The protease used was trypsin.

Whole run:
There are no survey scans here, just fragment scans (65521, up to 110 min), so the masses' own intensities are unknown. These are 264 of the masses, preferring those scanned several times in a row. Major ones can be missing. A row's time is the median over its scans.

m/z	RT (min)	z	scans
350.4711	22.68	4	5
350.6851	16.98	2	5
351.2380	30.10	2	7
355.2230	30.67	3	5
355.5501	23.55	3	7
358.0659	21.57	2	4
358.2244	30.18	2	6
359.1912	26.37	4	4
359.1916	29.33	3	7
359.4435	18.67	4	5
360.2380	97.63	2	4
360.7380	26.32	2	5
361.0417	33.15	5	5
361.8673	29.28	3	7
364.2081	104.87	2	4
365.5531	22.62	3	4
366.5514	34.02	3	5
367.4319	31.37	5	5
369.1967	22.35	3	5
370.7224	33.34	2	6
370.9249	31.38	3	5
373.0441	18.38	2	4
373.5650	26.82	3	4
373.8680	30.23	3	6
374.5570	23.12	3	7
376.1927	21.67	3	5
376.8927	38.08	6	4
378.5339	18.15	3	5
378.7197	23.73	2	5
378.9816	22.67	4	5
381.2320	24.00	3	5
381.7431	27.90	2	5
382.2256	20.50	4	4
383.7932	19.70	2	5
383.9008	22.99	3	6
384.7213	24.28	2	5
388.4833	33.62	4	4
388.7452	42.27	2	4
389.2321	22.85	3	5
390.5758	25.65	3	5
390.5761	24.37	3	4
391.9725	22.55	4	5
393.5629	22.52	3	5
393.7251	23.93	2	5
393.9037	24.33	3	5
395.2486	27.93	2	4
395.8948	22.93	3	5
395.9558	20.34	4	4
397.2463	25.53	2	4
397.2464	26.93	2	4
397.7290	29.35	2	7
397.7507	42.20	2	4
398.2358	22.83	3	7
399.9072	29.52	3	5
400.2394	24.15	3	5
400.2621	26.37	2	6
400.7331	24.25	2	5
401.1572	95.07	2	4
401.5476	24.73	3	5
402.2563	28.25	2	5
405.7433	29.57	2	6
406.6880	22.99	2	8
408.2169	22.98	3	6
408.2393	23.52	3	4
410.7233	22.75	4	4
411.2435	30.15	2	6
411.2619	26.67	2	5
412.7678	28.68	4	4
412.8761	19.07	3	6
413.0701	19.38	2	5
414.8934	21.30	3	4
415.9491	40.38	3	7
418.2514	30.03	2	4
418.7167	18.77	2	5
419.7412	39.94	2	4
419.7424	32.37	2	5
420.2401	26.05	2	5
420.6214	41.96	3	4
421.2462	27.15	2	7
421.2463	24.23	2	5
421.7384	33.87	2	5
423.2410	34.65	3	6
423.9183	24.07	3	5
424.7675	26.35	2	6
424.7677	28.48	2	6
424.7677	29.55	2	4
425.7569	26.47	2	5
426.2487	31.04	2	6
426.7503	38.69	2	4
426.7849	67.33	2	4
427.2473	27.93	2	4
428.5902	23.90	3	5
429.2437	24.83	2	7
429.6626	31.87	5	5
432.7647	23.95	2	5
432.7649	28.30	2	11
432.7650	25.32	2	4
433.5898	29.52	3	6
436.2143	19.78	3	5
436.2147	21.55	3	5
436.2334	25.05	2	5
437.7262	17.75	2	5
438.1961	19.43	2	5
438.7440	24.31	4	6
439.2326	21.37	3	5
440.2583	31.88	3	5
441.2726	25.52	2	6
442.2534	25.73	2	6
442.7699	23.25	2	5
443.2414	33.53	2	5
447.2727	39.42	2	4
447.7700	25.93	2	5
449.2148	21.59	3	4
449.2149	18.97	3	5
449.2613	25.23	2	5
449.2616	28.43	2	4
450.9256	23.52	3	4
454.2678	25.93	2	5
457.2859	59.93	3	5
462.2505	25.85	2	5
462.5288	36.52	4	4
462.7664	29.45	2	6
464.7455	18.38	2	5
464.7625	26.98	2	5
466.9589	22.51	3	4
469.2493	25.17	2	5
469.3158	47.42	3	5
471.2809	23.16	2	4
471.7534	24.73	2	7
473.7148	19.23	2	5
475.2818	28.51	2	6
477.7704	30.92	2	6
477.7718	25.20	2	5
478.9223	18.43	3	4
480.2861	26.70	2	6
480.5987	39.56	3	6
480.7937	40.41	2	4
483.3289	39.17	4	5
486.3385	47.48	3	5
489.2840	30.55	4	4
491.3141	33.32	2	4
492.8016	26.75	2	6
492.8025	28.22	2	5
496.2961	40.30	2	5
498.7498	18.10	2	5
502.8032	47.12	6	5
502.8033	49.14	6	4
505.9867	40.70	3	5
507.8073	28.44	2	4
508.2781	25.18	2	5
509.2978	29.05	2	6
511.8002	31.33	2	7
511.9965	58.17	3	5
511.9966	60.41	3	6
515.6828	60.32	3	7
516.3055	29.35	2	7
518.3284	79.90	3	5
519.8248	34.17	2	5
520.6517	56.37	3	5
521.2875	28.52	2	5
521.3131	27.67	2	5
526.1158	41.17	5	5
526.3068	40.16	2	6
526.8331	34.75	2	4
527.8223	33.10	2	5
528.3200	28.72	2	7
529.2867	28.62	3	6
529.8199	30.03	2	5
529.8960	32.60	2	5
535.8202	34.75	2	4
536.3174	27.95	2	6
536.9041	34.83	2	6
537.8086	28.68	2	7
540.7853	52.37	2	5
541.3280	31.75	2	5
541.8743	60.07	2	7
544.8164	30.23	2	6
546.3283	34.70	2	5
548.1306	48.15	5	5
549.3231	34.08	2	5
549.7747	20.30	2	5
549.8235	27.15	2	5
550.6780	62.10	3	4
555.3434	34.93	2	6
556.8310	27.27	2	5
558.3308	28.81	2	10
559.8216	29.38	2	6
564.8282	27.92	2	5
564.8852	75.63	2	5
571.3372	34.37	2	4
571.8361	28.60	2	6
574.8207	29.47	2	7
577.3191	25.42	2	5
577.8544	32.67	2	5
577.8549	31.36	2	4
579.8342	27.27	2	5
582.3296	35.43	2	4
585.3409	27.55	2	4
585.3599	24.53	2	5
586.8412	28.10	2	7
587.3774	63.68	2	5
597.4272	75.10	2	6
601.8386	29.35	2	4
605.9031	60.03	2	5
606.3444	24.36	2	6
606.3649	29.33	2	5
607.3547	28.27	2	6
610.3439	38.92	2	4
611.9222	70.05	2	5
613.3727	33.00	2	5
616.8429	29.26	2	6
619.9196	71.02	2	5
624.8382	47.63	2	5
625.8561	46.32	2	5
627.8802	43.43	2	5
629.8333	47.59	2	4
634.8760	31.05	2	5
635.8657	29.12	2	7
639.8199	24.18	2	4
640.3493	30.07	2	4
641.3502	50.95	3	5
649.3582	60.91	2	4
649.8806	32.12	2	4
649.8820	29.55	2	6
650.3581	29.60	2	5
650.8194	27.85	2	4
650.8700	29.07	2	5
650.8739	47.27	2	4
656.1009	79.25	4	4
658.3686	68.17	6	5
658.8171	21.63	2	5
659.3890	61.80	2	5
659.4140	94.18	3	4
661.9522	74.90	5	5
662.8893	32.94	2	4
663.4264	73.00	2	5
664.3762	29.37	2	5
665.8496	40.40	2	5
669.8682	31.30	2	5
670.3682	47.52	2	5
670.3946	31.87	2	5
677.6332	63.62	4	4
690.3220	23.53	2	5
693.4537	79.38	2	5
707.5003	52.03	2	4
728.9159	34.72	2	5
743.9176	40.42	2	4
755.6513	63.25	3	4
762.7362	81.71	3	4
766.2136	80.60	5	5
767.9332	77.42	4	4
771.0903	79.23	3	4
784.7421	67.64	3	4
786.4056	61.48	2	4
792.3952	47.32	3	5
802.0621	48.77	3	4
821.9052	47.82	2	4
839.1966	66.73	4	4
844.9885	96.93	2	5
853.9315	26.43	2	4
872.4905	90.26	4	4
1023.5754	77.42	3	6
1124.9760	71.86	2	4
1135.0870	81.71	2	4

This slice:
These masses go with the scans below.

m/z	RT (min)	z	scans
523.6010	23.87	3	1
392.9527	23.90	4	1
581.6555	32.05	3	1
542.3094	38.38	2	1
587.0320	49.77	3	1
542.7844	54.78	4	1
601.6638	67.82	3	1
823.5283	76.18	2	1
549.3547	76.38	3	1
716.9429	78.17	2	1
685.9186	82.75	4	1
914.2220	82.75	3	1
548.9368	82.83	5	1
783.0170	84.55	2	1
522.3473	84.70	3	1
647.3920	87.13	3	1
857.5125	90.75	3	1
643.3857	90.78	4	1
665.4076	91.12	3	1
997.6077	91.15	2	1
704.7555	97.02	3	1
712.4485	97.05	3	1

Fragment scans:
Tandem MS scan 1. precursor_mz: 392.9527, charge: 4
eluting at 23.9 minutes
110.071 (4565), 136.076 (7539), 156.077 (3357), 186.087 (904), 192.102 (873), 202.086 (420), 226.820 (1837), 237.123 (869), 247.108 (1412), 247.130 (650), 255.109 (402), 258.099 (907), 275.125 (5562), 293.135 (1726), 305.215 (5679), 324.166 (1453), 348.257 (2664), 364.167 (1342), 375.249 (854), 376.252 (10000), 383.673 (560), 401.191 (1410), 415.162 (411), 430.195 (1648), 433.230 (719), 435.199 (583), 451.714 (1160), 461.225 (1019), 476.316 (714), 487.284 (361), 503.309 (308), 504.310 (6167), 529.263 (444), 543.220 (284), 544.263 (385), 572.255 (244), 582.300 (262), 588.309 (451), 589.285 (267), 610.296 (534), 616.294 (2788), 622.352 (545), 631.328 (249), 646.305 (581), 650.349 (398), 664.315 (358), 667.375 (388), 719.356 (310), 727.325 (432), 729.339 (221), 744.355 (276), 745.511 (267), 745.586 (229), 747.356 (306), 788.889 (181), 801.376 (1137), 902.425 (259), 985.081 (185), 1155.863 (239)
Peptide call: [+304.2071]-AQYTGQSVHHH - confident
Fragment annotation:
110.071  immonium H
136.076  immonium Y
156.077  y1
186.087  GQ internal
275.125  y2-H2O
293.135  y2
305.215  intact tag
324.166  SVH internal
348.257  a1
364.167  y6-NH3 2+
376.252  b1
401.191  y7 2+
430.195  y3
451.714  y8 2+
461.225  SVHH internal
476.316  a2
487.284  b2-NH3
504.310  b2
529.263  y4
616.294  y5
650.349  b3-NH3
667.375  b3
727.325  y6-NH3
744.355  y6
801.376  y7
902.425  y8

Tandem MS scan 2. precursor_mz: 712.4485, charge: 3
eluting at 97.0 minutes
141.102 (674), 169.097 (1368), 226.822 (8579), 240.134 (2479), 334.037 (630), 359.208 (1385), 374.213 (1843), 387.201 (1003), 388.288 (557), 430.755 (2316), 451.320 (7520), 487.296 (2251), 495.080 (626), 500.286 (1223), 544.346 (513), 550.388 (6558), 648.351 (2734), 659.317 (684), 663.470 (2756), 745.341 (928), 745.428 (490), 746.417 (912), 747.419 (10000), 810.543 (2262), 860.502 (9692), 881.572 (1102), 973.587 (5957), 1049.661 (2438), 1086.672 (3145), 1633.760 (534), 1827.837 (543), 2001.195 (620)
Peptide call: [+304.2071]-EVDVILLPAAFLVK[+304.2071] - confident
Fragment annotation:
141.102  PA-CO internal
169.097  PA internal
240.134  PAA internal
387.201  PAAF internal
451.320  y1
500.286  PAAFL internal
550.388  y2
648.351  b3
663.470  y3
747.419  b4
810.543  y4
860.502  b5
881.572  y5
973.587  b6
1049.661  y7
1086.672  b7

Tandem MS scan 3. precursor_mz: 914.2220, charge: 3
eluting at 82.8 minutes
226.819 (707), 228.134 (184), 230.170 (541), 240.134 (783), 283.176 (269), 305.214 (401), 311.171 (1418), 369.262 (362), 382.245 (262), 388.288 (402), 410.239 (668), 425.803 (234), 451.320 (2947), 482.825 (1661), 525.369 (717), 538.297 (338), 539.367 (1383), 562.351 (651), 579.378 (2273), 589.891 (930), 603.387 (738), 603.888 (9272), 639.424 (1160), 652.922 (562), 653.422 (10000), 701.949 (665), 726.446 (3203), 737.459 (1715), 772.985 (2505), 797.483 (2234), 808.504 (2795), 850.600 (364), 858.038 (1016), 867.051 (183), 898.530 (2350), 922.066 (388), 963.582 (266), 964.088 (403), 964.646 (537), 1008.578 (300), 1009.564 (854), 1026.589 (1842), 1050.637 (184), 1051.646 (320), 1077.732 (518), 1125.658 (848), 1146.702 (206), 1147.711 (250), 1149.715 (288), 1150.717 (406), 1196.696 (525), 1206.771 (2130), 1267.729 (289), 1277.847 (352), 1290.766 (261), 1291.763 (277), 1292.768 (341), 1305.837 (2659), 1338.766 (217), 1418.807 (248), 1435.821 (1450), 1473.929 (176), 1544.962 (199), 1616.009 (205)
Peptide call: [+304.2071]-K[+304.2071]LNIEVPAAAVQTAFQK[+304.2071] - confident
Fragment annotation:
228.134  LN internal
240.134  PAA internal
305.214  intact tag
311.171  PAAA internal
369.262  b1 2+
410.239  PAAAV internal
425.803  b2 2+
451.320  y1
482.825  b3 2+
538.297  PAAAVQ internal
539.367  b4 2+
562.351  y2-NH3
579.378  y2
603.888  b5 2+
653.422  b6 2+
701.949  b7 2+
726.446  y3
772.985  b9 2+
797.483  y4
808.504  b10 2+
850.600  b2
858.038  b11 2+
898.530  y5
922.066  b12 2+
963.582  b13-H2O 2+
964.088  b13-H2O 2+ isotope
964.646  b3
1008.578  y6-H2O
1009.564  y6-NH3
1026.589  y6
1077.732  b4
1125.658  y7
1196.696  y8
1206.771  b5
1267.729  y9
1277.847  a6
1305.837  b6
1338.766  y10
1418.807  y11-NH3
1435.821  y11
1473.929  b8
1544.962  b9
1616.009  b10

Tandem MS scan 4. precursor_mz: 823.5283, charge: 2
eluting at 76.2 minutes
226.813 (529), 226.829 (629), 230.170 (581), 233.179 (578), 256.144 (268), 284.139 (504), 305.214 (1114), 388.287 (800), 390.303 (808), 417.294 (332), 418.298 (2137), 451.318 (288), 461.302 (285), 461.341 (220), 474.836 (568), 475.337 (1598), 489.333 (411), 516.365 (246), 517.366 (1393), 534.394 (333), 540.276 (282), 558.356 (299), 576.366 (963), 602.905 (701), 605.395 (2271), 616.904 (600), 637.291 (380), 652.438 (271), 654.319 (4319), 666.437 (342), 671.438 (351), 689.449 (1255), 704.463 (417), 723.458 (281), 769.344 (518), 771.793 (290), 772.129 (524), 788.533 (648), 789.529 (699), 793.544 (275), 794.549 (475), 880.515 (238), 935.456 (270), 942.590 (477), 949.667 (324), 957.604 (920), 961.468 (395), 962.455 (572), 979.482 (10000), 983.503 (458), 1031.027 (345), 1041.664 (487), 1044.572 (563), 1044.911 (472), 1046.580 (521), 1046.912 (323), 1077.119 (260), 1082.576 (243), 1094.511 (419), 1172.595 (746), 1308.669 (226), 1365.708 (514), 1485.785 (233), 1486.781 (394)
Peptide call: [+304.2071]-LASLPGVVPGK[+304.2071] - confident
Fragment annotation:
305.214  intact tag
390.303  a1
418.298  b1
451.318  y1
461.341  a2
489.333  b2
558.356  b3-H2O
576.366  b3
605.395  y3
671.438  b4-H2O
689.449  b4
704.463  y4
942.590  b7
957.604  y7
1041.664  b8
Further peaks fit a co-eluting peptide: [+304.2071]-LVK[+304.2071]PWVGGYTGK[+304.2071]DPLDNTYTR, charge 4, m/z 823.97; its peaks: b2 517.366, y4 540.276, y5 654.319, y6 769.344, b3 949.667, y8 979.482, y9 1094.511

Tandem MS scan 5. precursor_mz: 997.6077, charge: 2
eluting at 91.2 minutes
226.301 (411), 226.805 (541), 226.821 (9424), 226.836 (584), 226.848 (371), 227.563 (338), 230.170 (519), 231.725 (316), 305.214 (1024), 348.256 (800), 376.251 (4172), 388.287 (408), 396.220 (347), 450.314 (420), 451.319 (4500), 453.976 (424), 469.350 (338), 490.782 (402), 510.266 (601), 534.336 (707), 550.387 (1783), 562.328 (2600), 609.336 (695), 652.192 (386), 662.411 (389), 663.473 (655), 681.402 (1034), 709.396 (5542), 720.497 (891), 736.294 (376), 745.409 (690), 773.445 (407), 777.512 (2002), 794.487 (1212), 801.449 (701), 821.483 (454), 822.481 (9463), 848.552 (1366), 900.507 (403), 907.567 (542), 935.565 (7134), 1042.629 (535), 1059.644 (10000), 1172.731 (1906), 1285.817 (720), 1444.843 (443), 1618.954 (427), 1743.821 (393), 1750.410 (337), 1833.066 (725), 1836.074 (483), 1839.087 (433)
Peptide call: [+304.2071]-AWFLLPNAGGLVK[+304.2071] - confident
Fragment annotation:
305.214  intact tag
348.256  a1
376.251  b1
451.319  y1
510.266  PNAGGL internal
534.336  a2
550.387  y2
562.328  b2
663.473  y3
681.402  a3
709.396  b3
720.497  y4
777.512  y5
794.487  a4
822.481  b4
848.552  y6
907.567  a5
935.565  b5
1042.629  y8-NH3
1059.644  y8
1172.731  y9
1285.817  y10
1618.954  y12

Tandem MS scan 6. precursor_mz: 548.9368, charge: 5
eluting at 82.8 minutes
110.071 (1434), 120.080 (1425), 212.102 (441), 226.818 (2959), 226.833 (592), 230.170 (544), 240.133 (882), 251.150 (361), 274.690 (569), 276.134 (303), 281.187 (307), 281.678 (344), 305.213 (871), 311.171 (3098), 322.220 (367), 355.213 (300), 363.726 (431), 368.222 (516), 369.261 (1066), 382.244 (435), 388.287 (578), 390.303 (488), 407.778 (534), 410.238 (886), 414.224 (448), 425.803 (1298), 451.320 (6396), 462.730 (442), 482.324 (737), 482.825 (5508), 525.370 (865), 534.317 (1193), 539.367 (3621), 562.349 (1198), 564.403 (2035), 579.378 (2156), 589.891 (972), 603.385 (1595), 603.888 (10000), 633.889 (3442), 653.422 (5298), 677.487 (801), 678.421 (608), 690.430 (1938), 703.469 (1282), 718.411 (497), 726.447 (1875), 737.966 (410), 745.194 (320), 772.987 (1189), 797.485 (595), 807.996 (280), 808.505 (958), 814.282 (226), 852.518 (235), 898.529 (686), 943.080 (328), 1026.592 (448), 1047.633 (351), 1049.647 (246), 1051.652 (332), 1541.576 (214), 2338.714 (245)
The same neutral mass as scan 3, in a different charge state and at about the same time. Shared peaks include that scan's b9 2+, b10 2+, y1, y2, y3, y4, y5 and y6.
Peptide call: [+304.2071]-K[+304.2071]LNIEVPAAAVQTAFQK[+304.2071] - confident
Fragment annotation:
120.080  immonium F
240.133  PAA internal
276.134  FQ internal
281.678  y2-NH3 2+
305.213  intact tag
311.171  PAAA internal
355.213  y3-NH3 2+
363.726  y3 2+
369.261  b1 2+
410.238  PAAAV internal
425.803  b2 2+
451.320  y1
482.825  b3 2+
539.367  b4 2+
562.349  y2-NH3
579.378  y2
603.888  b5 2+
653.422  b6 2+
718.411  y11 2+
726.447  y3
772.987  b9 2+
797.485  y4
808.505  b10 2+
898.529  y5
1026.592  y6

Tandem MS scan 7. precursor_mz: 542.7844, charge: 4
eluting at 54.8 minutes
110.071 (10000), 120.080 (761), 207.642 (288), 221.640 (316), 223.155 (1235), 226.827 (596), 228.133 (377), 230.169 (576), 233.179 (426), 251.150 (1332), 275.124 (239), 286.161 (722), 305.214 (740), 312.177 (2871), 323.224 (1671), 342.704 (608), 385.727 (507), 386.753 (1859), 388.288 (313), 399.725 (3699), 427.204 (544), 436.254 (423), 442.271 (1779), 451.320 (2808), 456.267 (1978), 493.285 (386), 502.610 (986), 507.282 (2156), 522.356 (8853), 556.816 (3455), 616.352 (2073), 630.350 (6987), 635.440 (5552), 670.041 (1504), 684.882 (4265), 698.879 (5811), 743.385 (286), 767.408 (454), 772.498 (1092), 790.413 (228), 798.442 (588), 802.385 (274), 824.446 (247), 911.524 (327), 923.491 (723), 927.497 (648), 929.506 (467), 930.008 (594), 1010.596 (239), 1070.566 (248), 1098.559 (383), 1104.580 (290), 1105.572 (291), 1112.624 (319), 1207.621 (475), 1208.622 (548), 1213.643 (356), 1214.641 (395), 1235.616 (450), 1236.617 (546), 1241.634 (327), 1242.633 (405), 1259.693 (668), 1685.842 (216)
Peptide call: [+304.2071]-HELNIVQNNEFVDHR - confident
Fragment annotation:
110.071  immonium H
120.080  immonium F
221.640  b1 2+
286.161  b2 2+
305.214  intact tag
312.177  y2
342.704  b3 2+
399.725  b4 2+
427.204  y3
442.271  b1
456.267  b5 2+
798.442  b4
802.385  y6
911.524  b5
1010.596  b6

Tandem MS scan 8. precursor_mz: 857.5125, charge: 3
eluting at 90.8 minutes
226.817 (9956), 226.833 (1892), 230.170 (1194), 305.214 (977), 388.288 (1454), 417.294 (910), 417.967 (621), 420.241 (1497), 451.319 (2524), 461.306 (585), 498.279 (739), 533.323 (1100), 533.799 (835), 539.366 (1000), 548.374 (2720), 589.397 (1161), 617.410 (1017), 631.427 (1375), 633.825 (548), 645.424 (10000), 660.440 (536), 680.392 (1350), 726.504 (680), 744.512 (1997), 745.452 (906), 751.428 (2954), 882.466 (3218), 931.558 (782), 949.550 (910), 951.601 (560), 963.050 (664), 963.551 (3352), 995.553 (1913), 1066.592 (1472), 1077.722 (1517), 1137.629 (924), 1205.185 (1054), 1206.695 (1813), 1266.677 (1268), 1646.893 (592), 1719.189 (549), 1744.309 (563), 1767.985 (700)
Peptide call: [+304.2071]-DLFAMIAAEAGVK[+304.2071]PPK[+304.2071] - confident
Fragment annotation:
305.214  intact tag
420.241  b1
451.319  y1
533.323  b2
539.366  y4 2+
548.374  y2
589.397  GVK[+304.2071] internal
617.410  y6 2+
645.424  y3
680.392  b3
751.428  b4
882.466  b5
963.551  b13 2+
995.553  b6
1066.592  b7
1077.722  y4
1137.629  b8
1266.677  b9

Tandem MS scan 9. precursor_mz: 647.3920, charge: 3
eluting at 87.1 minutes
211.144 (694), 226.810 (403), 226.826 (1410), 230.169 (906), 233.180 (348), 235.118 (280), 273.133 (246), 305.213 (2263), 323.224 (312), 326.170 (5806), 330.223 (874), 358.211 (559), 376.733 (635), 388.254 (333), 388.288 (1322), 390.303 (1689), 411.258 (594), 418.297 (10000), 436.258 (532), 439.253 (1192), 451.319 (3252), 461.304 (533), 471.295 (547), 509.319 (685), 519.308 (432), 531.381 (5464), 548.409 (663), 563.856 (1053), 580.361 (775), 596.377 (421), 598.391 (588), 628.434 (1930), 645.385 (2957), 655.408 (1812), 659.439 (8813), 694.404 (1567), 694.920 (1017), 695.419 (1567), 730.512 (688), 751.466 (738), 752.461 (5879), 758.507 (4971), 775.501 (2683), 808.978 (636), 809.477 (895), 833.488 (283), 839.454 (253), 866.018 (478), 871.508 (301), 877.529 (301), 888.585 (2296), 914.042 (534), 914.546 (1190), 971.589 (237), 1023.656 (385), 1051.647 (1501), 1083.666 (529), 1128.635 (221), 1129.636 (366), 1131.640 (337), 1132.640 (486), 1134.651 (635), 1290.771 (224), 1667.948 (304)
Peptide call: [+304.2071]-IPLFLYHPGFK[+304.2071] - confident
Fragment annotation:
305.213  intact tag
358.211  PLF internal
376.733  y4 2+
390.303  a1
418.297  b1
451.319  y1
471.295  PLFL internal
598.391  y2
628.434  b3
655.408  y3
752.461  y4
775.501  b4
888.585  b5
1023.656  a6
1051.647  b6

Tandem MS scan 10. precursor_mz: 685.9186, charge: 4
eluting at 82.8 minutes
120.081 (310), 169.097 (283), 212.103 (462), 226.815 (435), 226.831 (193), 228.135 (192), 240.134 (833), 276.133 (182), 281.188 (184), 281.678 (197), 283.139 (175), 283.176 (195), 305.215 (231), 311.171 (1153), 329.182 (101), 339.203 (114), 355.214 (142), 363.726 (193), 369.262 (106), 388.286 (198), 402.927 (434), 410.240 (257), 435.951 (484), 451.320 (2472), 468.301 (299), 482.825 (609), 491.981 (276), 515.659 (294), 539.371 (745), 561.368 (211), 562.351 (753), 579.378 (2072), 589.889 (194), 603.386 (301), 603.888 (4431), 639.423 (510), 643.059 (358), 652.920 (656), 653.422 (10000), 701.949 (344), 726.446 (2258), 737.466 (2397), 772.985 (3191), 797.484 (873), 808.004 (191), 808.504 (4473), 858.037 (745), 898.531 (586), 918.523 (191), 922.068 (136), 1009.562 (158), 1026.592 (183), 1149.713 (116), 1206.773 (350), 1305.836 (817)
The same neutral mass as scan 3, in a different charge state and at about the same time. The peaks in common include that scan's b11 2+, b12 2+, y1, y2, y3, y4, y5 and y6.
Peptide call: [+304.2071]-K[+304.2071]LNIEVPAAAVQTAFQK[+304.2071] - confident
Fragment annotation:
120.081  immonium F
169.097  PA internal
228.135  LN internal
240.134  PAA internal
276.133  FQ internal
281.678  y2-NH3 2+
305.215  intact tag
311.171  PAAA internal
329.182  VQT internal
339.203  VPAA internal
355.214  y3-NH3 2+
363.726  y3 2+
369.262  b1 2+
410.240  PAAAV internal
451.320  y1
482.825  b3 2+
539.371  b4 2+
561.368  y2-H2O
562.351  y2-NH3
579.378  y2
603.888  b5 2+
653.422  b6 2+
701.949  b7 2+
726.446  y3
737.466  b8 2+
772.985  b9 2+
797.484  y4
808.504  b10 2+
858.037  b11 2+
898.531  y5
922.068  b12 2+
1009.562  y6-NH3
1026.592  y6
1206.773  b5
1305.836  b6

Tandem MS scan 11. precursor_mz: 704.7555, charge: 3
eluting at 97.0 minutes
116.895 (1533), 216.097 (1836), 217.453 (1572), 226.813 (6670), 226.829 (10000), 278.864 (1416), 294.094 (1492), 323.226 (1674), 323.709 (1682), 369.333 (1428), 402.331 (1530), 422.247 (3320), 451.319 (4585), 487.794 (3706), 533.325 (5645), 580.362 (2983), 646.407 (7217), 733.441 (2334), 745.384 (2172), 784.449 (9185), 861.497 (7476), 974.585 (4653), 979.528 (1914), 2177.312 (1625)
Peptide call: [+304.2071]-DLISQLIQLGFEK[+304.2071] - confident
Fragment annotation:
216.097  SQ internal
451.319  y1
533.325  b2
580.362  y2
646.407  b3
733.441  b4
784.449  y4
861.497  b5
974.585  b6

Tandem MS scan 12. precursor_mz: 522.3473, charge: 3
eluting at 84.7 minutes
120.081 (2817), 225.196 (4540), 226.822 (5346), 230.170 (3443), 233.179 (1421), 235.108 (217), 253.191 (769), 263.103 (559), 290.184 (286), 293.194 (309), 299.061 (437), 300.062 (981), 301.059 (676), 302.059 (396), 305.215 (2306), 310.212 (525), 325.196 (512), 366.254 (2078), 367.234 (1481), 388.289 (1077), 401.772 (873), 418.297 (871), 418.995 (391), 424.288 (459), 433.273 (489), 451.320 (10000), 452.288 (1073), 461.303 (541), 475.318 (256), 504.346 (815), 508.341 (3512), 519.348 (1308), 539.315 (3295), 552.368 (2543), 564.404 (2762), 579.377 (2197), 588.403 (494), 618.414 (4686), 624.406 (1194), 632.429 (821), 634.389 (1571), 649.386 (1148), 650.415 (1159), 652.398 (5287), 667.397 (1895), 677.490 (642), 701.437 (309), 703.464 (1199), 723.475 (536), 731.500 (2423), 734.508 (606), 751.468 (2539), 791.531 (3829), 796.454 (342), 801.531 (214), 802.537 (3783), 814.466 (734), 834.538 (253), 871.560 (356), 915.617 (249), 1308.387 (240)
Peptide call: [+304.2071]-LTVIALAAGK[+304.2071] - confident
Fragment annotation:
305.215  intact tag
418.297  b1
451.320  y1
508.341  y2
519.348  b2
579.377  y3
618.414  b3
650.415  y4
731.500  b4
802.537  b5
834.538  y6
915.617  b6

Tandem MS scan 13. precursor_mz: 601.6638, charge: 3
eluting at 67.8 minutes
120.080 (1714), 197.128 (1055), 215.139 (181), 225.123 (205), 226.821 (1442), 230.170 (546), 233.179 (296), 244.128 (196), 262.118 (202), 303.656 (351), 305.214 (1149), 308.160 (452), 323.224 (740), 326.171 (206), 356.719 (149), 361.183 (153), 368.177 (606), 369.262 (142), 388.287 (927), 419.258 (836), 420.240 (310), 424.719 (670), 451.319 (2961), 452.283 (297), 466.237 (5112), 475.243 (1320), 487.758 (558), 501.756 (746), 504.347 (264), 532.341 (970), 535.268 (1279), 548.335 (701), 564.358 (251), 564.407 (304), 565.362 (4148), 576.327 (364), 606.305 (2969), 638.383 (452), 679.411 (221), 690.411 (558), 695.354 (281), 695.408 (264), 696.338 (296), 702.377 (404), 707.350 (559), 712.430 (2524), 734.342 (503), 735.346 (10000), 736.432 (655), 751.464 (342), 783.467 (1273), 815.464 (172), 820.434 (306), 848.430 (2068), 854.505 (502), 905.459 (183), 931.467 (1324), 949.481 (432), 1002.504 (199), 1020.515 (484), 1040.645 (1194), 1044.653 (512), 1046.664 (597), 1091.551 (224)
Peptide call: [+304.2071]-DDAELTAAFNK[+304.2071] - confident
Fragment annotation:
120.080  immonium F
197.128  LT-H2O internal
215.139  LT internal
244.128  TAA internal
262.118  FN internal
305.214  intact tag
356.719  y3 2+
420.240  b1
451.319  y1
535.268  b2
548.335  y2-NH3
565.362  y2
606.305  b3
695.408  y3-NH3
707.350  a4
712.430  y3
735.346  b4
783.467  y4
820.434  a5
848.430  b5
854.505  y5
931.467  b6-H2O
949.481  b6
1002.504  b7-H2O
1020.515  b7
1091.551  b8

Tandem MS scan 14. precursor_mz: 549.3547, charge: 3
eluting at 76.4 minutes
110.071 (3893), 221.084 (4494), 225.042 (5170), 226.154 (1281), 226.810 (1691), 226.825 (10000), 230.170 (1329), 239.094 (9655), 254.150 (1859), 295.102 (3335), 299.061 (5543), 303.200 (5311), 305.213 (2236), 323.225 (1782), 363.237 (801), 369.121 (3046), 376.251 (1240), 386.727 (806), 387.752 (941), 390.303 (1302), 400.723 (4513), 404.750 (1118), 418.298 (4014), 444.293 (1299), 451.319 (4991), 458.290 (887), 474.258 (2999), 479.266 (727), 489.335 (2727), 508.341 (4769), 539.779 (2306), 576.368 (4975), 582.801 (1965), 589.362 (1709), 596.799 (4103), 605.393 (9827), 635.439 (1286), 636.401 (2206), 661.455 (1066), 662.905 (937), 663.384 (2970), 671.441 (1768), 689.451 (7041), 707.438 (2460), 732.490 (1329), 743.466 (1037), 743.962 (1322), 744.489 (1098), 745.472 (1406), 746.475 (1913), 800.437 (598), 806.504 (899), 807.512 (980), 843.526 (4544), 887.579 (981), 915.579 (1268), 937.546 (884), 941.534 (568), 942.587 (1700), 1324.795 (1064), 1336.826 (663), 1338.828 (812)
The same neutral mass as scan 4, at another charge and at about the same time. Recurring here: that scan's b1, b2, b3, b4, b7, y1 and y3.
Peptide call: [+304.2071]-LASLPGVVPGK[+304.2071] - confident
Fragment annotation:
254.150  PGV internal
303.200  y3 2+
305.213  intact tag
390.303  a1
418.298  b1
451.319  y1
489.335  b2
508.341  y2
576.368  b3
605.393  y3
661.455  a4
671.441  b4-H2O
689.451  b4
843.526  b6
942.587  b7

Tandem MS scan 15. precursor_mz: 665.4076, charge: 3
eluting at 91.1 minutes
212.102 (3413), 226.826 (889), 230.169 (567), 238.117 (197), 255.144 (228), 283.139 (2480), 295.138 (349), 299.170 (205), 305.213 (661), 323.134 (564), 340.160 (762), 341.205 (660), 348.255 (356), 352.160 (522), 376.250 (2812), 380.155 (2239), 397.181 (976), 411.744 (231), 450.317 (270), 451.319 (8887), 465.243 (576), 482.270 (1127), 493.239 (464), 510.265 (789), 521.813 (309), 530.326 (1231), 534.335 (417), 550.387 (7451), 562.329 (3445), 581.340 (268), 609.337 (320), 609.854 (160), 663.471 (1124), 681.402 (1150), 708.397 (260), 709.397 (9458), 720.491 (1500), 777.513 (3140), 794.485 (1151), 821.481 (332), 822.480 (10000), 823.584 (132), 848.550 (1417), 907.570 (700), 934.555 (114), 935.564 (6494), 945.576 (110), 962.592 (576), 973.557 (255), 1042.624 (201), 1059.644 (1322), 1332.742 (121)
The same neutral mass as scan 5, at another charge and at about the same time. Recurring here: scan 5's b5, y1, y2, y3, y4, y5, y6 and y8.
Peptide call: [+304.2071]-AWFLLPNAGGLVK[+304.2071] - confident
Fragment annotation:
212.102  PN internal
283.139  PNA internal
299.170  AGGL internal
305.213  intact tag
340.160  PNAG internal
348.255  a1
376.250  b1
397.181  PNAGG internal
451.319  y1
510.265  PNAGGL internal
521.813  y8-NH3 2+
530.326  y8 2+
534.335  a2
550.387  y2
562.329  b2
663.471  y3
681.402  a3
709.397  b3
720.491  y4
777.513  y5
794.485  a4
822.480  b4
848.550  y6
907.570  a5
935.564  b5
962.592  y7
1042.624  y8-NH3
1059.644  y8

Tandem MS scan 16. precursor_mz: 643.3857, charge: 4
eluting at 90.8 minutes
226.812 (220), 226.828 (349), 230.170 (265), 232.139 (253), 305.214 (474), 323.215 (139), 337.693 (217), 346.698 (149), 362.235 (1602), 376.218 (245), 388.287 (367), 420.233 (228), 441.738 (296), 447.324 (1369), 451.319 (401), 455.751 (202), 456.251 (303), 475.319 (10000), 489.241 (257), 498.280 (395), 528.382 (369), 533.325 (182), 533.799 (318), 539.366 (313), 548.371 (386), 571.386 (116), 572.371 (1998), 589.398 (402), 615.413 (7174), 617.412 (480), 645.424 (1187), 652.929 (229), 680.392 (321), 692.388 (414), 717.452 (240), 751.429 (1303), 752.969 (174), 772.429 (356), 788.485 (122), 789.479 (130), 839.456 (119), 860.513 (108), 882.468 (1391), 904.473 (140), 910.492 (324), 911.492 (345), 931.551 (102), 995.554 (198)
The same neutral mass as scan 8, in a different charge state and at about the same time. The peaks in common include scan 8's b4, b5, b6, y1, y2, y3, y4 2+ and y6 2+.
Peptide call: [+304.2071]-DLFAMIAAEAGVK[+304.2071]PPK[+304.2071] - confident
Fragment annotation:
305.214  intact tag
323.215  y3 2+
451.319  y1
533.325  b2
539.366  y4 2+
548.371  y2
617.412  y6 2+
645.424  y3
652.929  y7 2+
680.392  b3
717.452  y8 2+
751.429  b4
752.969  y9 2+
788.485  y10 2+
882.468  b5
995.554  b6

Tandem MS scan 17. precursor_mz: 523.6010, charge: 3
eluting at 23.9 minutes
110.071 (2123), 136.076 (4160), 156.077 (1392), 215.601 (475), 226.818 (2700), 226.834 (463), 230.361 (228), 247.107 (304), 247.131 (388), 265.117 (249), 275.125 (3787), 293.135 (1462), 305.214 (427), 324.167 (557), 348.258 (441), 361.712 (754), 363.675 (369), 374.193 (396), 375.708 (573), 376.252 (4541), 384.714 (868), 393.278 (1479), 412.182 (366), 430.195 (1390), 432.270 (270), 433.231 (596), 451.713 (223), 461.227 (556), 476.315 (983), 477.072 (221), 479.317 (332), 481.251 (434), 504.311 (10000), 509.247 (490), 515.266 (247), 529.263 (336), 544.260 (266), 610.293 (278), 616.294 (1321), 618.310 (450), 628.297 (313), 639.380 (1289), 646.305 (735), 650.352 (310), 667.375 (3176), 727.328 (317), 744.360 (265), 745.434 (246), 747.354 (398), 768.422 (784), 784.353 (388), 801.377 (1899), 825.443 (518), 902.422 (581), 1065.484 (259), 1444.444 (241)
The same neutral mass as scan 1, in a different charge state and at about the same time. Shared peaks include scan 1's y2, y3, y4, y5, y6, y7, y8 and y8 2+.
Peptide call: [+304.2071]-AQYTGQSVHHH - confident
Fragment annotation:
110.071  immonium H
136.076  immonium Y
156.077  y1
215.601  y3 2+
247.107  YT-H2O internal
265.117  YT internal
275.125  y2-H2O
293.135  y2
305.214  intact tag
324.167  SVH internal
348.258  a1
363.675  y6-H2O 2+
374.193  VHH internal
376.252  b1
412.182  y3-H2O
430.195  y3
451.713  y8 2+
461.227  SVHH internal
476.315  a2
504.311  b2
529.263  y4
616.294  y5
639.380  a3
650.352  b3-NH3
667.375  b3
727.328  y6-NH3
744.360  y6
768.422  b4
784.353  y7-NH3
801.377  y7
825.443  b5
902.422  y8
1065.484  y9

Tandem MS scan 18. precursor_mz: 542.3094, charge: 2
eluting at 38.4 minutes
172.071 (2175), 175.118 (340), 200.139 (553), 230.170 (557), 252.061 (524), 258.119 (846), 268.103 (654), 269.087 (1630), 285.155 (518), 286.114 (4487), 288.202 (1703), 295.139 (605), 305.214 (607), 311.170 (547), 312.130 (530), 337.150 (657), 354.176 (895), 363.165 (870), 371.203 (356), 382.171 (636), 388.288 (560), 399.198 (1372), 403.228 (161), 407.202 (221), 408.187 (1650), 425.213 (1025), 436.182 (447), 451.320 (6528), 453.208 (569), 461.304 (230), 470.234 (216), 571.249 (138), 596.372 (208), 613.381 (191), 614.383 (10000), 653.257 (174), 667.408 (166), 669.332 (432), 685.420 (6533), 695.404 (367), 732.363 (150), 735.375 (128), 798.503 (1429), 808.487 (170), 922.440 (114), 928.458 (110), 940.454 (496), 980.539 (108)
Peptide call: NGNLAYK[+304.2071] - confident
Fragment annotation:
172.071  b2
258.119  a3
268.103  b3-H2O
269.087  b3-NH3
285.155  GNL internal
286.114  b3
305.214  intact tag
371.203  a4
382.171  b4-NH3
399.198  b4
451.320  y1
453.208  b5-NH3
470.234  b5
596.372  y2-H2O
614.383  y2
667.408  y3-H2O
685.420  y3
798.503  y4

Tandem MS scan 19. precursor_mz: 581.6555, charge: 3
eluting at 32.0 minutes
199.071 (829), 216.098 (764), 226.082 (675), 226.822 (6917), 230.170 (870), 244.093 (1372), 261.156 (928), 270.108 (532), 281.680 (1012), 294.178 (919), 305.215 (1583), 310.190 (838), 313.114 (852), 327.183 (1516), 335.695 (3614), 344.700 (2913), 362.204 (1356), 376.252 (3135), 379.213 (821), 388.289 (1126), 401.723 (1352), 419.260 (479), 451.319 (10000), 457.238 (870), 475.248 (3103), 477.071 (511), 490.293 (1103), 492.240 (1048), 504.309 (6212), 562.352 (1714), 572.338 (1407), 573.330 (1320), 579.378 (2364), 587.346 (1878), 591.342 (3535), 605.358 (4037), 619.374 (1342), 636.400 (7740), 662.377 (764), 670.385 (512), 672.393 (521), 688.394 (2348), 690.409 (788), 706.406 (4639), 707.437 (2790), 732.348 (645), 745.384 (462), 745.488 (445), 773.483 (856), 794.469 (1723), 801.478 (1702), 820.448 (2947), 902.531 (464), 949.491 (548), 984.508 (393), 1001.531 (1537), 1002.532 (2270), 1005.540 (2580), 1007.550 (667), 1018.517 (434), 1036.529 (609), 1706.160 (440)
Peptide call: [+304.2071]-AQTTNESAGQK[+304.2071] - confident
Fragment annotation:
216.098  TN internal
226.082  NE-H2O internal
244.093  NE internal
281.680  y2-NH3 2+
305.215  intact tag
310.190  y3-NH3 2+
376.252  b1
451.319  y1
504.309  b2
562.352  y2-NH3
579.378  y2
587.346  b3-H2O
605.358  b3
619.374  y3-NH3
636.400  y3
688.394  b4-H2O
690.409  y4-NH3
706.406  b4
707.437  y4
794.469  y5
820.448  b5
949.491  b6
1018.517  b7-H2O
1036.529  b7

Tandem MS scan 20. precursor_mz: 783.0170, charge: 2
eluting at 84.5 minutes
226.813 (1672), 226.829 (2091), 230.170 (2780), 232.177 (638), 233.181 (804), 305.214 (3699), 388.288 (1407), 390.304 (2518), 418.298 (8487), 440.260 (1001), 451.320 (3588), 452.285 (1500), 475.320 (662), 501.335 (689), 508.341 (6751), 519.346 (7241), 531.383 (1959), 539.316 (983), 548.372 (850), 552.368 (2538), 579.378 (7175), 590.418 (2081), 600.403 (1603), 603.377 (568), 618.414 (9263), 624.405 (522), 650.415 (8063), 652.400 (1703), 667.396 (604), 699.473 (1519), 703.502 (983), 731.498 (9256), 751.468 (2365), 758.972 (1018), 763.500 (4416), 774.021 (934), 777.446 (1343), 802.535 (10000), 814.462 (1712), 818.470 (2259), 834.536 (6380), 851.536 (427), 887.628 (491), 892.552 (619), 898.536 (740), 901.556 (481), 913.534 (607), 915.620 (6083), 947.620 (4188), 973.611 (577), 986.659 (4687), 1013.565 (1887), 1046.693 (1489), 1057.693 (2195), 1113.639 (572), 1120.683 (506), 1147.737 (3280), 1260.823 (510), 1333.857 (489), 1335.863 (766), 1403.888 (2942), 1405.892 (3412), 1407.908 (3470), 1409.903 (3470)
Same neutral mass as scan 12, at another charge and at about the same time. The peaks in common include that scan's b4, b5, b6, y1, y2, y3, y4 and y6.
Peptide call: [+304.2071]-LTVIALAAGK[+304.2071] - confident
Fragment annotation:
305.214  intact tag
390.304  a1
418.298  b1
451.320  y1
501.335  b2-H2O
508.341  y2
519.346  b2
579.378  y3
590.418  a3
600.403  b3-H2O
618.414  b3
650.415  y4
703.502  a4
731.498  b4
763.500  y5
802.535  b5
834.536  y6
887.628  a6
915.620  b6
947.620  y7
986.659  b7
1046.693  y8
1057.693  b8
1147.737  y9
Further peaks fit a co-eluting peptide: [+304.2071]-FSLVFDTK[+304.2071], charge 2, m/z 782.97; its peaks: b2 539.316, y2 552.368, b3 652.400, y3 667.396, b4 751.468, y4 814.462, b5 898.536, y5 913.534, b6 1013.565

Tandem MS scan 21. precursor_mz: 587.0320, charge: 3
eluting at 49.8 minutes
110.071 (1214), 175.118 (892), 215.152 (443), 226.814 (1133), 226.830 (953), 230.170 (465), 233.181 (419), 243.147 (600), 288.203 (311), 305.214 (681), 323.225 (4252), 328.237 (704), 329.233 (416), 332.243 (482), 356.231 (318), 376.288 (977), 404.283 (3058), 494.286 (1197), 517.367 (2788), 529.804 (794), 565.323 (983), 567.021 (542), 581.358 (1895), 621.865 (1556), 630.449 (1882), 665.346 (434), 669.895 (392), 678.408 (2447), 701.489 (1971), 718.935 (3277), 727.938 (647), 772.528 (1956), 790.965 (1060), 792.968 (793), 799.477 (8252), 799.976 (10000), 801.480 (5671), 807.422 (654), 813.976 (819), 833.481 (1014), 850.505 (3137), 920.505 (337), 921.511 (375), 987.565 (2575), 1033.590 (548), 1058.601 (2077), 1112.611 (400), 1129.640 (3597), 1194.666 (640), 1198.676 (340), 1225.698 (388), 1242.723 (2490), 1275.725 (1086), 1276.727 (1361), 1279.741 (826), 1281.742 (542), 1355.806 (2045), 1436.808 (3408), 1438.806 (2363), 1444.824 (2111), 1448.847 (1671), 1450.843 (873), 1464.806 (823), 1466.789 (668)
Peptide call: unassigned

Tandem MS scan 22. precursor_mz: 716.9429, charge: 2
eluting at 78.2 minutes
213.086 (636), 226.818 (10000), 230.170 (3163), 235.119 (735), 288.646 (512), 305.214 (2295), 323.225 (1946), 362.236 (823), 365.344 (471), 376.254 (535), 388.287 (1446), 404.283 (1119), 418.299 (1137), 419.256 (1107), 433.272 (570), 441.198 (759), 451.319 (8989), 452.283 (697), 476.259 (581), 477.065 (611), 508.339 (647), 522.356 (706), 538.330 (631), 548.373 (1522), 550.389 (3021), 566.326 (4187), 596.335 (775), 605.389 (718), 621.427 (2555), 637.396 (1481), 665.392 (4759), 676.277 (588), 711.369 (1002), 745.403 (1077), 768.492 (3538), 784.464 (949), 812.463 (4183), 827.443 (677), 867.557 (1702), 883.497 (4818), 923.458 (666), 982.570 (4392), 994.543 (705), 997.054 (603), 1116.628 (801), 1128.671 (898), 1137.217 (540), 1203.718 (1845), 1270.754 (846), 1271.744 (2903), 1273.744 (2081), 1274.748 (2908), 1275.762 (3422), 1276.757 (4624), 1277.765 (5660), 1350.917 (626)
Peptide call: [+304.2071]-GGFVFAVK[+304.2071] - confident
Fragment annotation:
305.214  intact tag
362.236  b1
419.256  b2
451.319  y1
538.330  a3
550.389  y2
566.326  b3
621.427  y3
637.396  a4
665.392  b4
768.492  y4
784.464  a5
812.463  b5
867.557  y5
883.497  b6
982.570  b7

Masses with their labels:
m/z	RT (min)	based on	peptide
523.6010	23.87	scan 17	[+304.2071]-AQYTGQSVHHH
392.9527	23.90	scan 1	[+304.2071]-AQYTGQSVHHH
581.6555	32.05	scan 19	[+304.2071]-AQTTNESAGQK[+304.2071]
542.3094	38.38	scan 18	NGNLAYK[+304.2071]
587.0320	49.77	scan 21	unknown
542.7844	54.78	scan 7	[+304.2071]-HELNIVQNNEFVDHR
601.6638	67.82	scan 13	[+304.2071]-DDAELTAAFNK[+304.2071]
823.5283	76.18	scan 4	[+304.2071]-LASLPGVVPGK[+304.2071]
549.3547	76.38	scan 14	[+304.2071]-LASLPGVVPGK[+304.2071]
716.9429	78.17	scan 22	[+304.2071]-GGFVFAVK[+304.2071]
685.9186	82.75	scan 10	[+304.2071]-K[+304.2071]LNIEVPAAAVQTAFQK[+304.2071]
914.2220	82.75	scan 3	[+304.2071]-K[+304.2071]LNIEVPAAAVQTAFQK[+304.2071]
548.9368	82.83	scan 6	[+304.2071]-K[+304.2071]LNIEVPAAAVQTAFQK[+304.2071]
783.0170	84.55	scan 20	[+304.2071]-LTVIALAAGK[+304.2071]
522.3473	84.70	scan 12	[+304.2071]-LTVIALAAGK[+304.2071]
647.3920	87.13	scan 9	[+304.2071]-IPLFLYHPGFK[+304.2071]
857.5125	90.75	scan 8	[+304.2071]-DLFAMIAAEAGVK[+304.2071]PPK[+304.2071]
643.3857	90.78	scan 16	[+304.2071]-DLFAMIAAEAGVK[+304.2071]PPK[+304.2071]
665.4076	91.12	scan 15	[+304.2071]-AWFLLPNAGGLVK[+304.2071]
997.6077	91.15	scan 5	[+304.2071]-AWFLLPNAGGLVK[+304.2071]
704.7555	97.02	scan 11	[+304.2071]-DLISQLIQLGFEK[+304.2071]
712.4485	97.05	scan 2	[+304.2071]-EVDVILLPAAFLVK[+304.2071]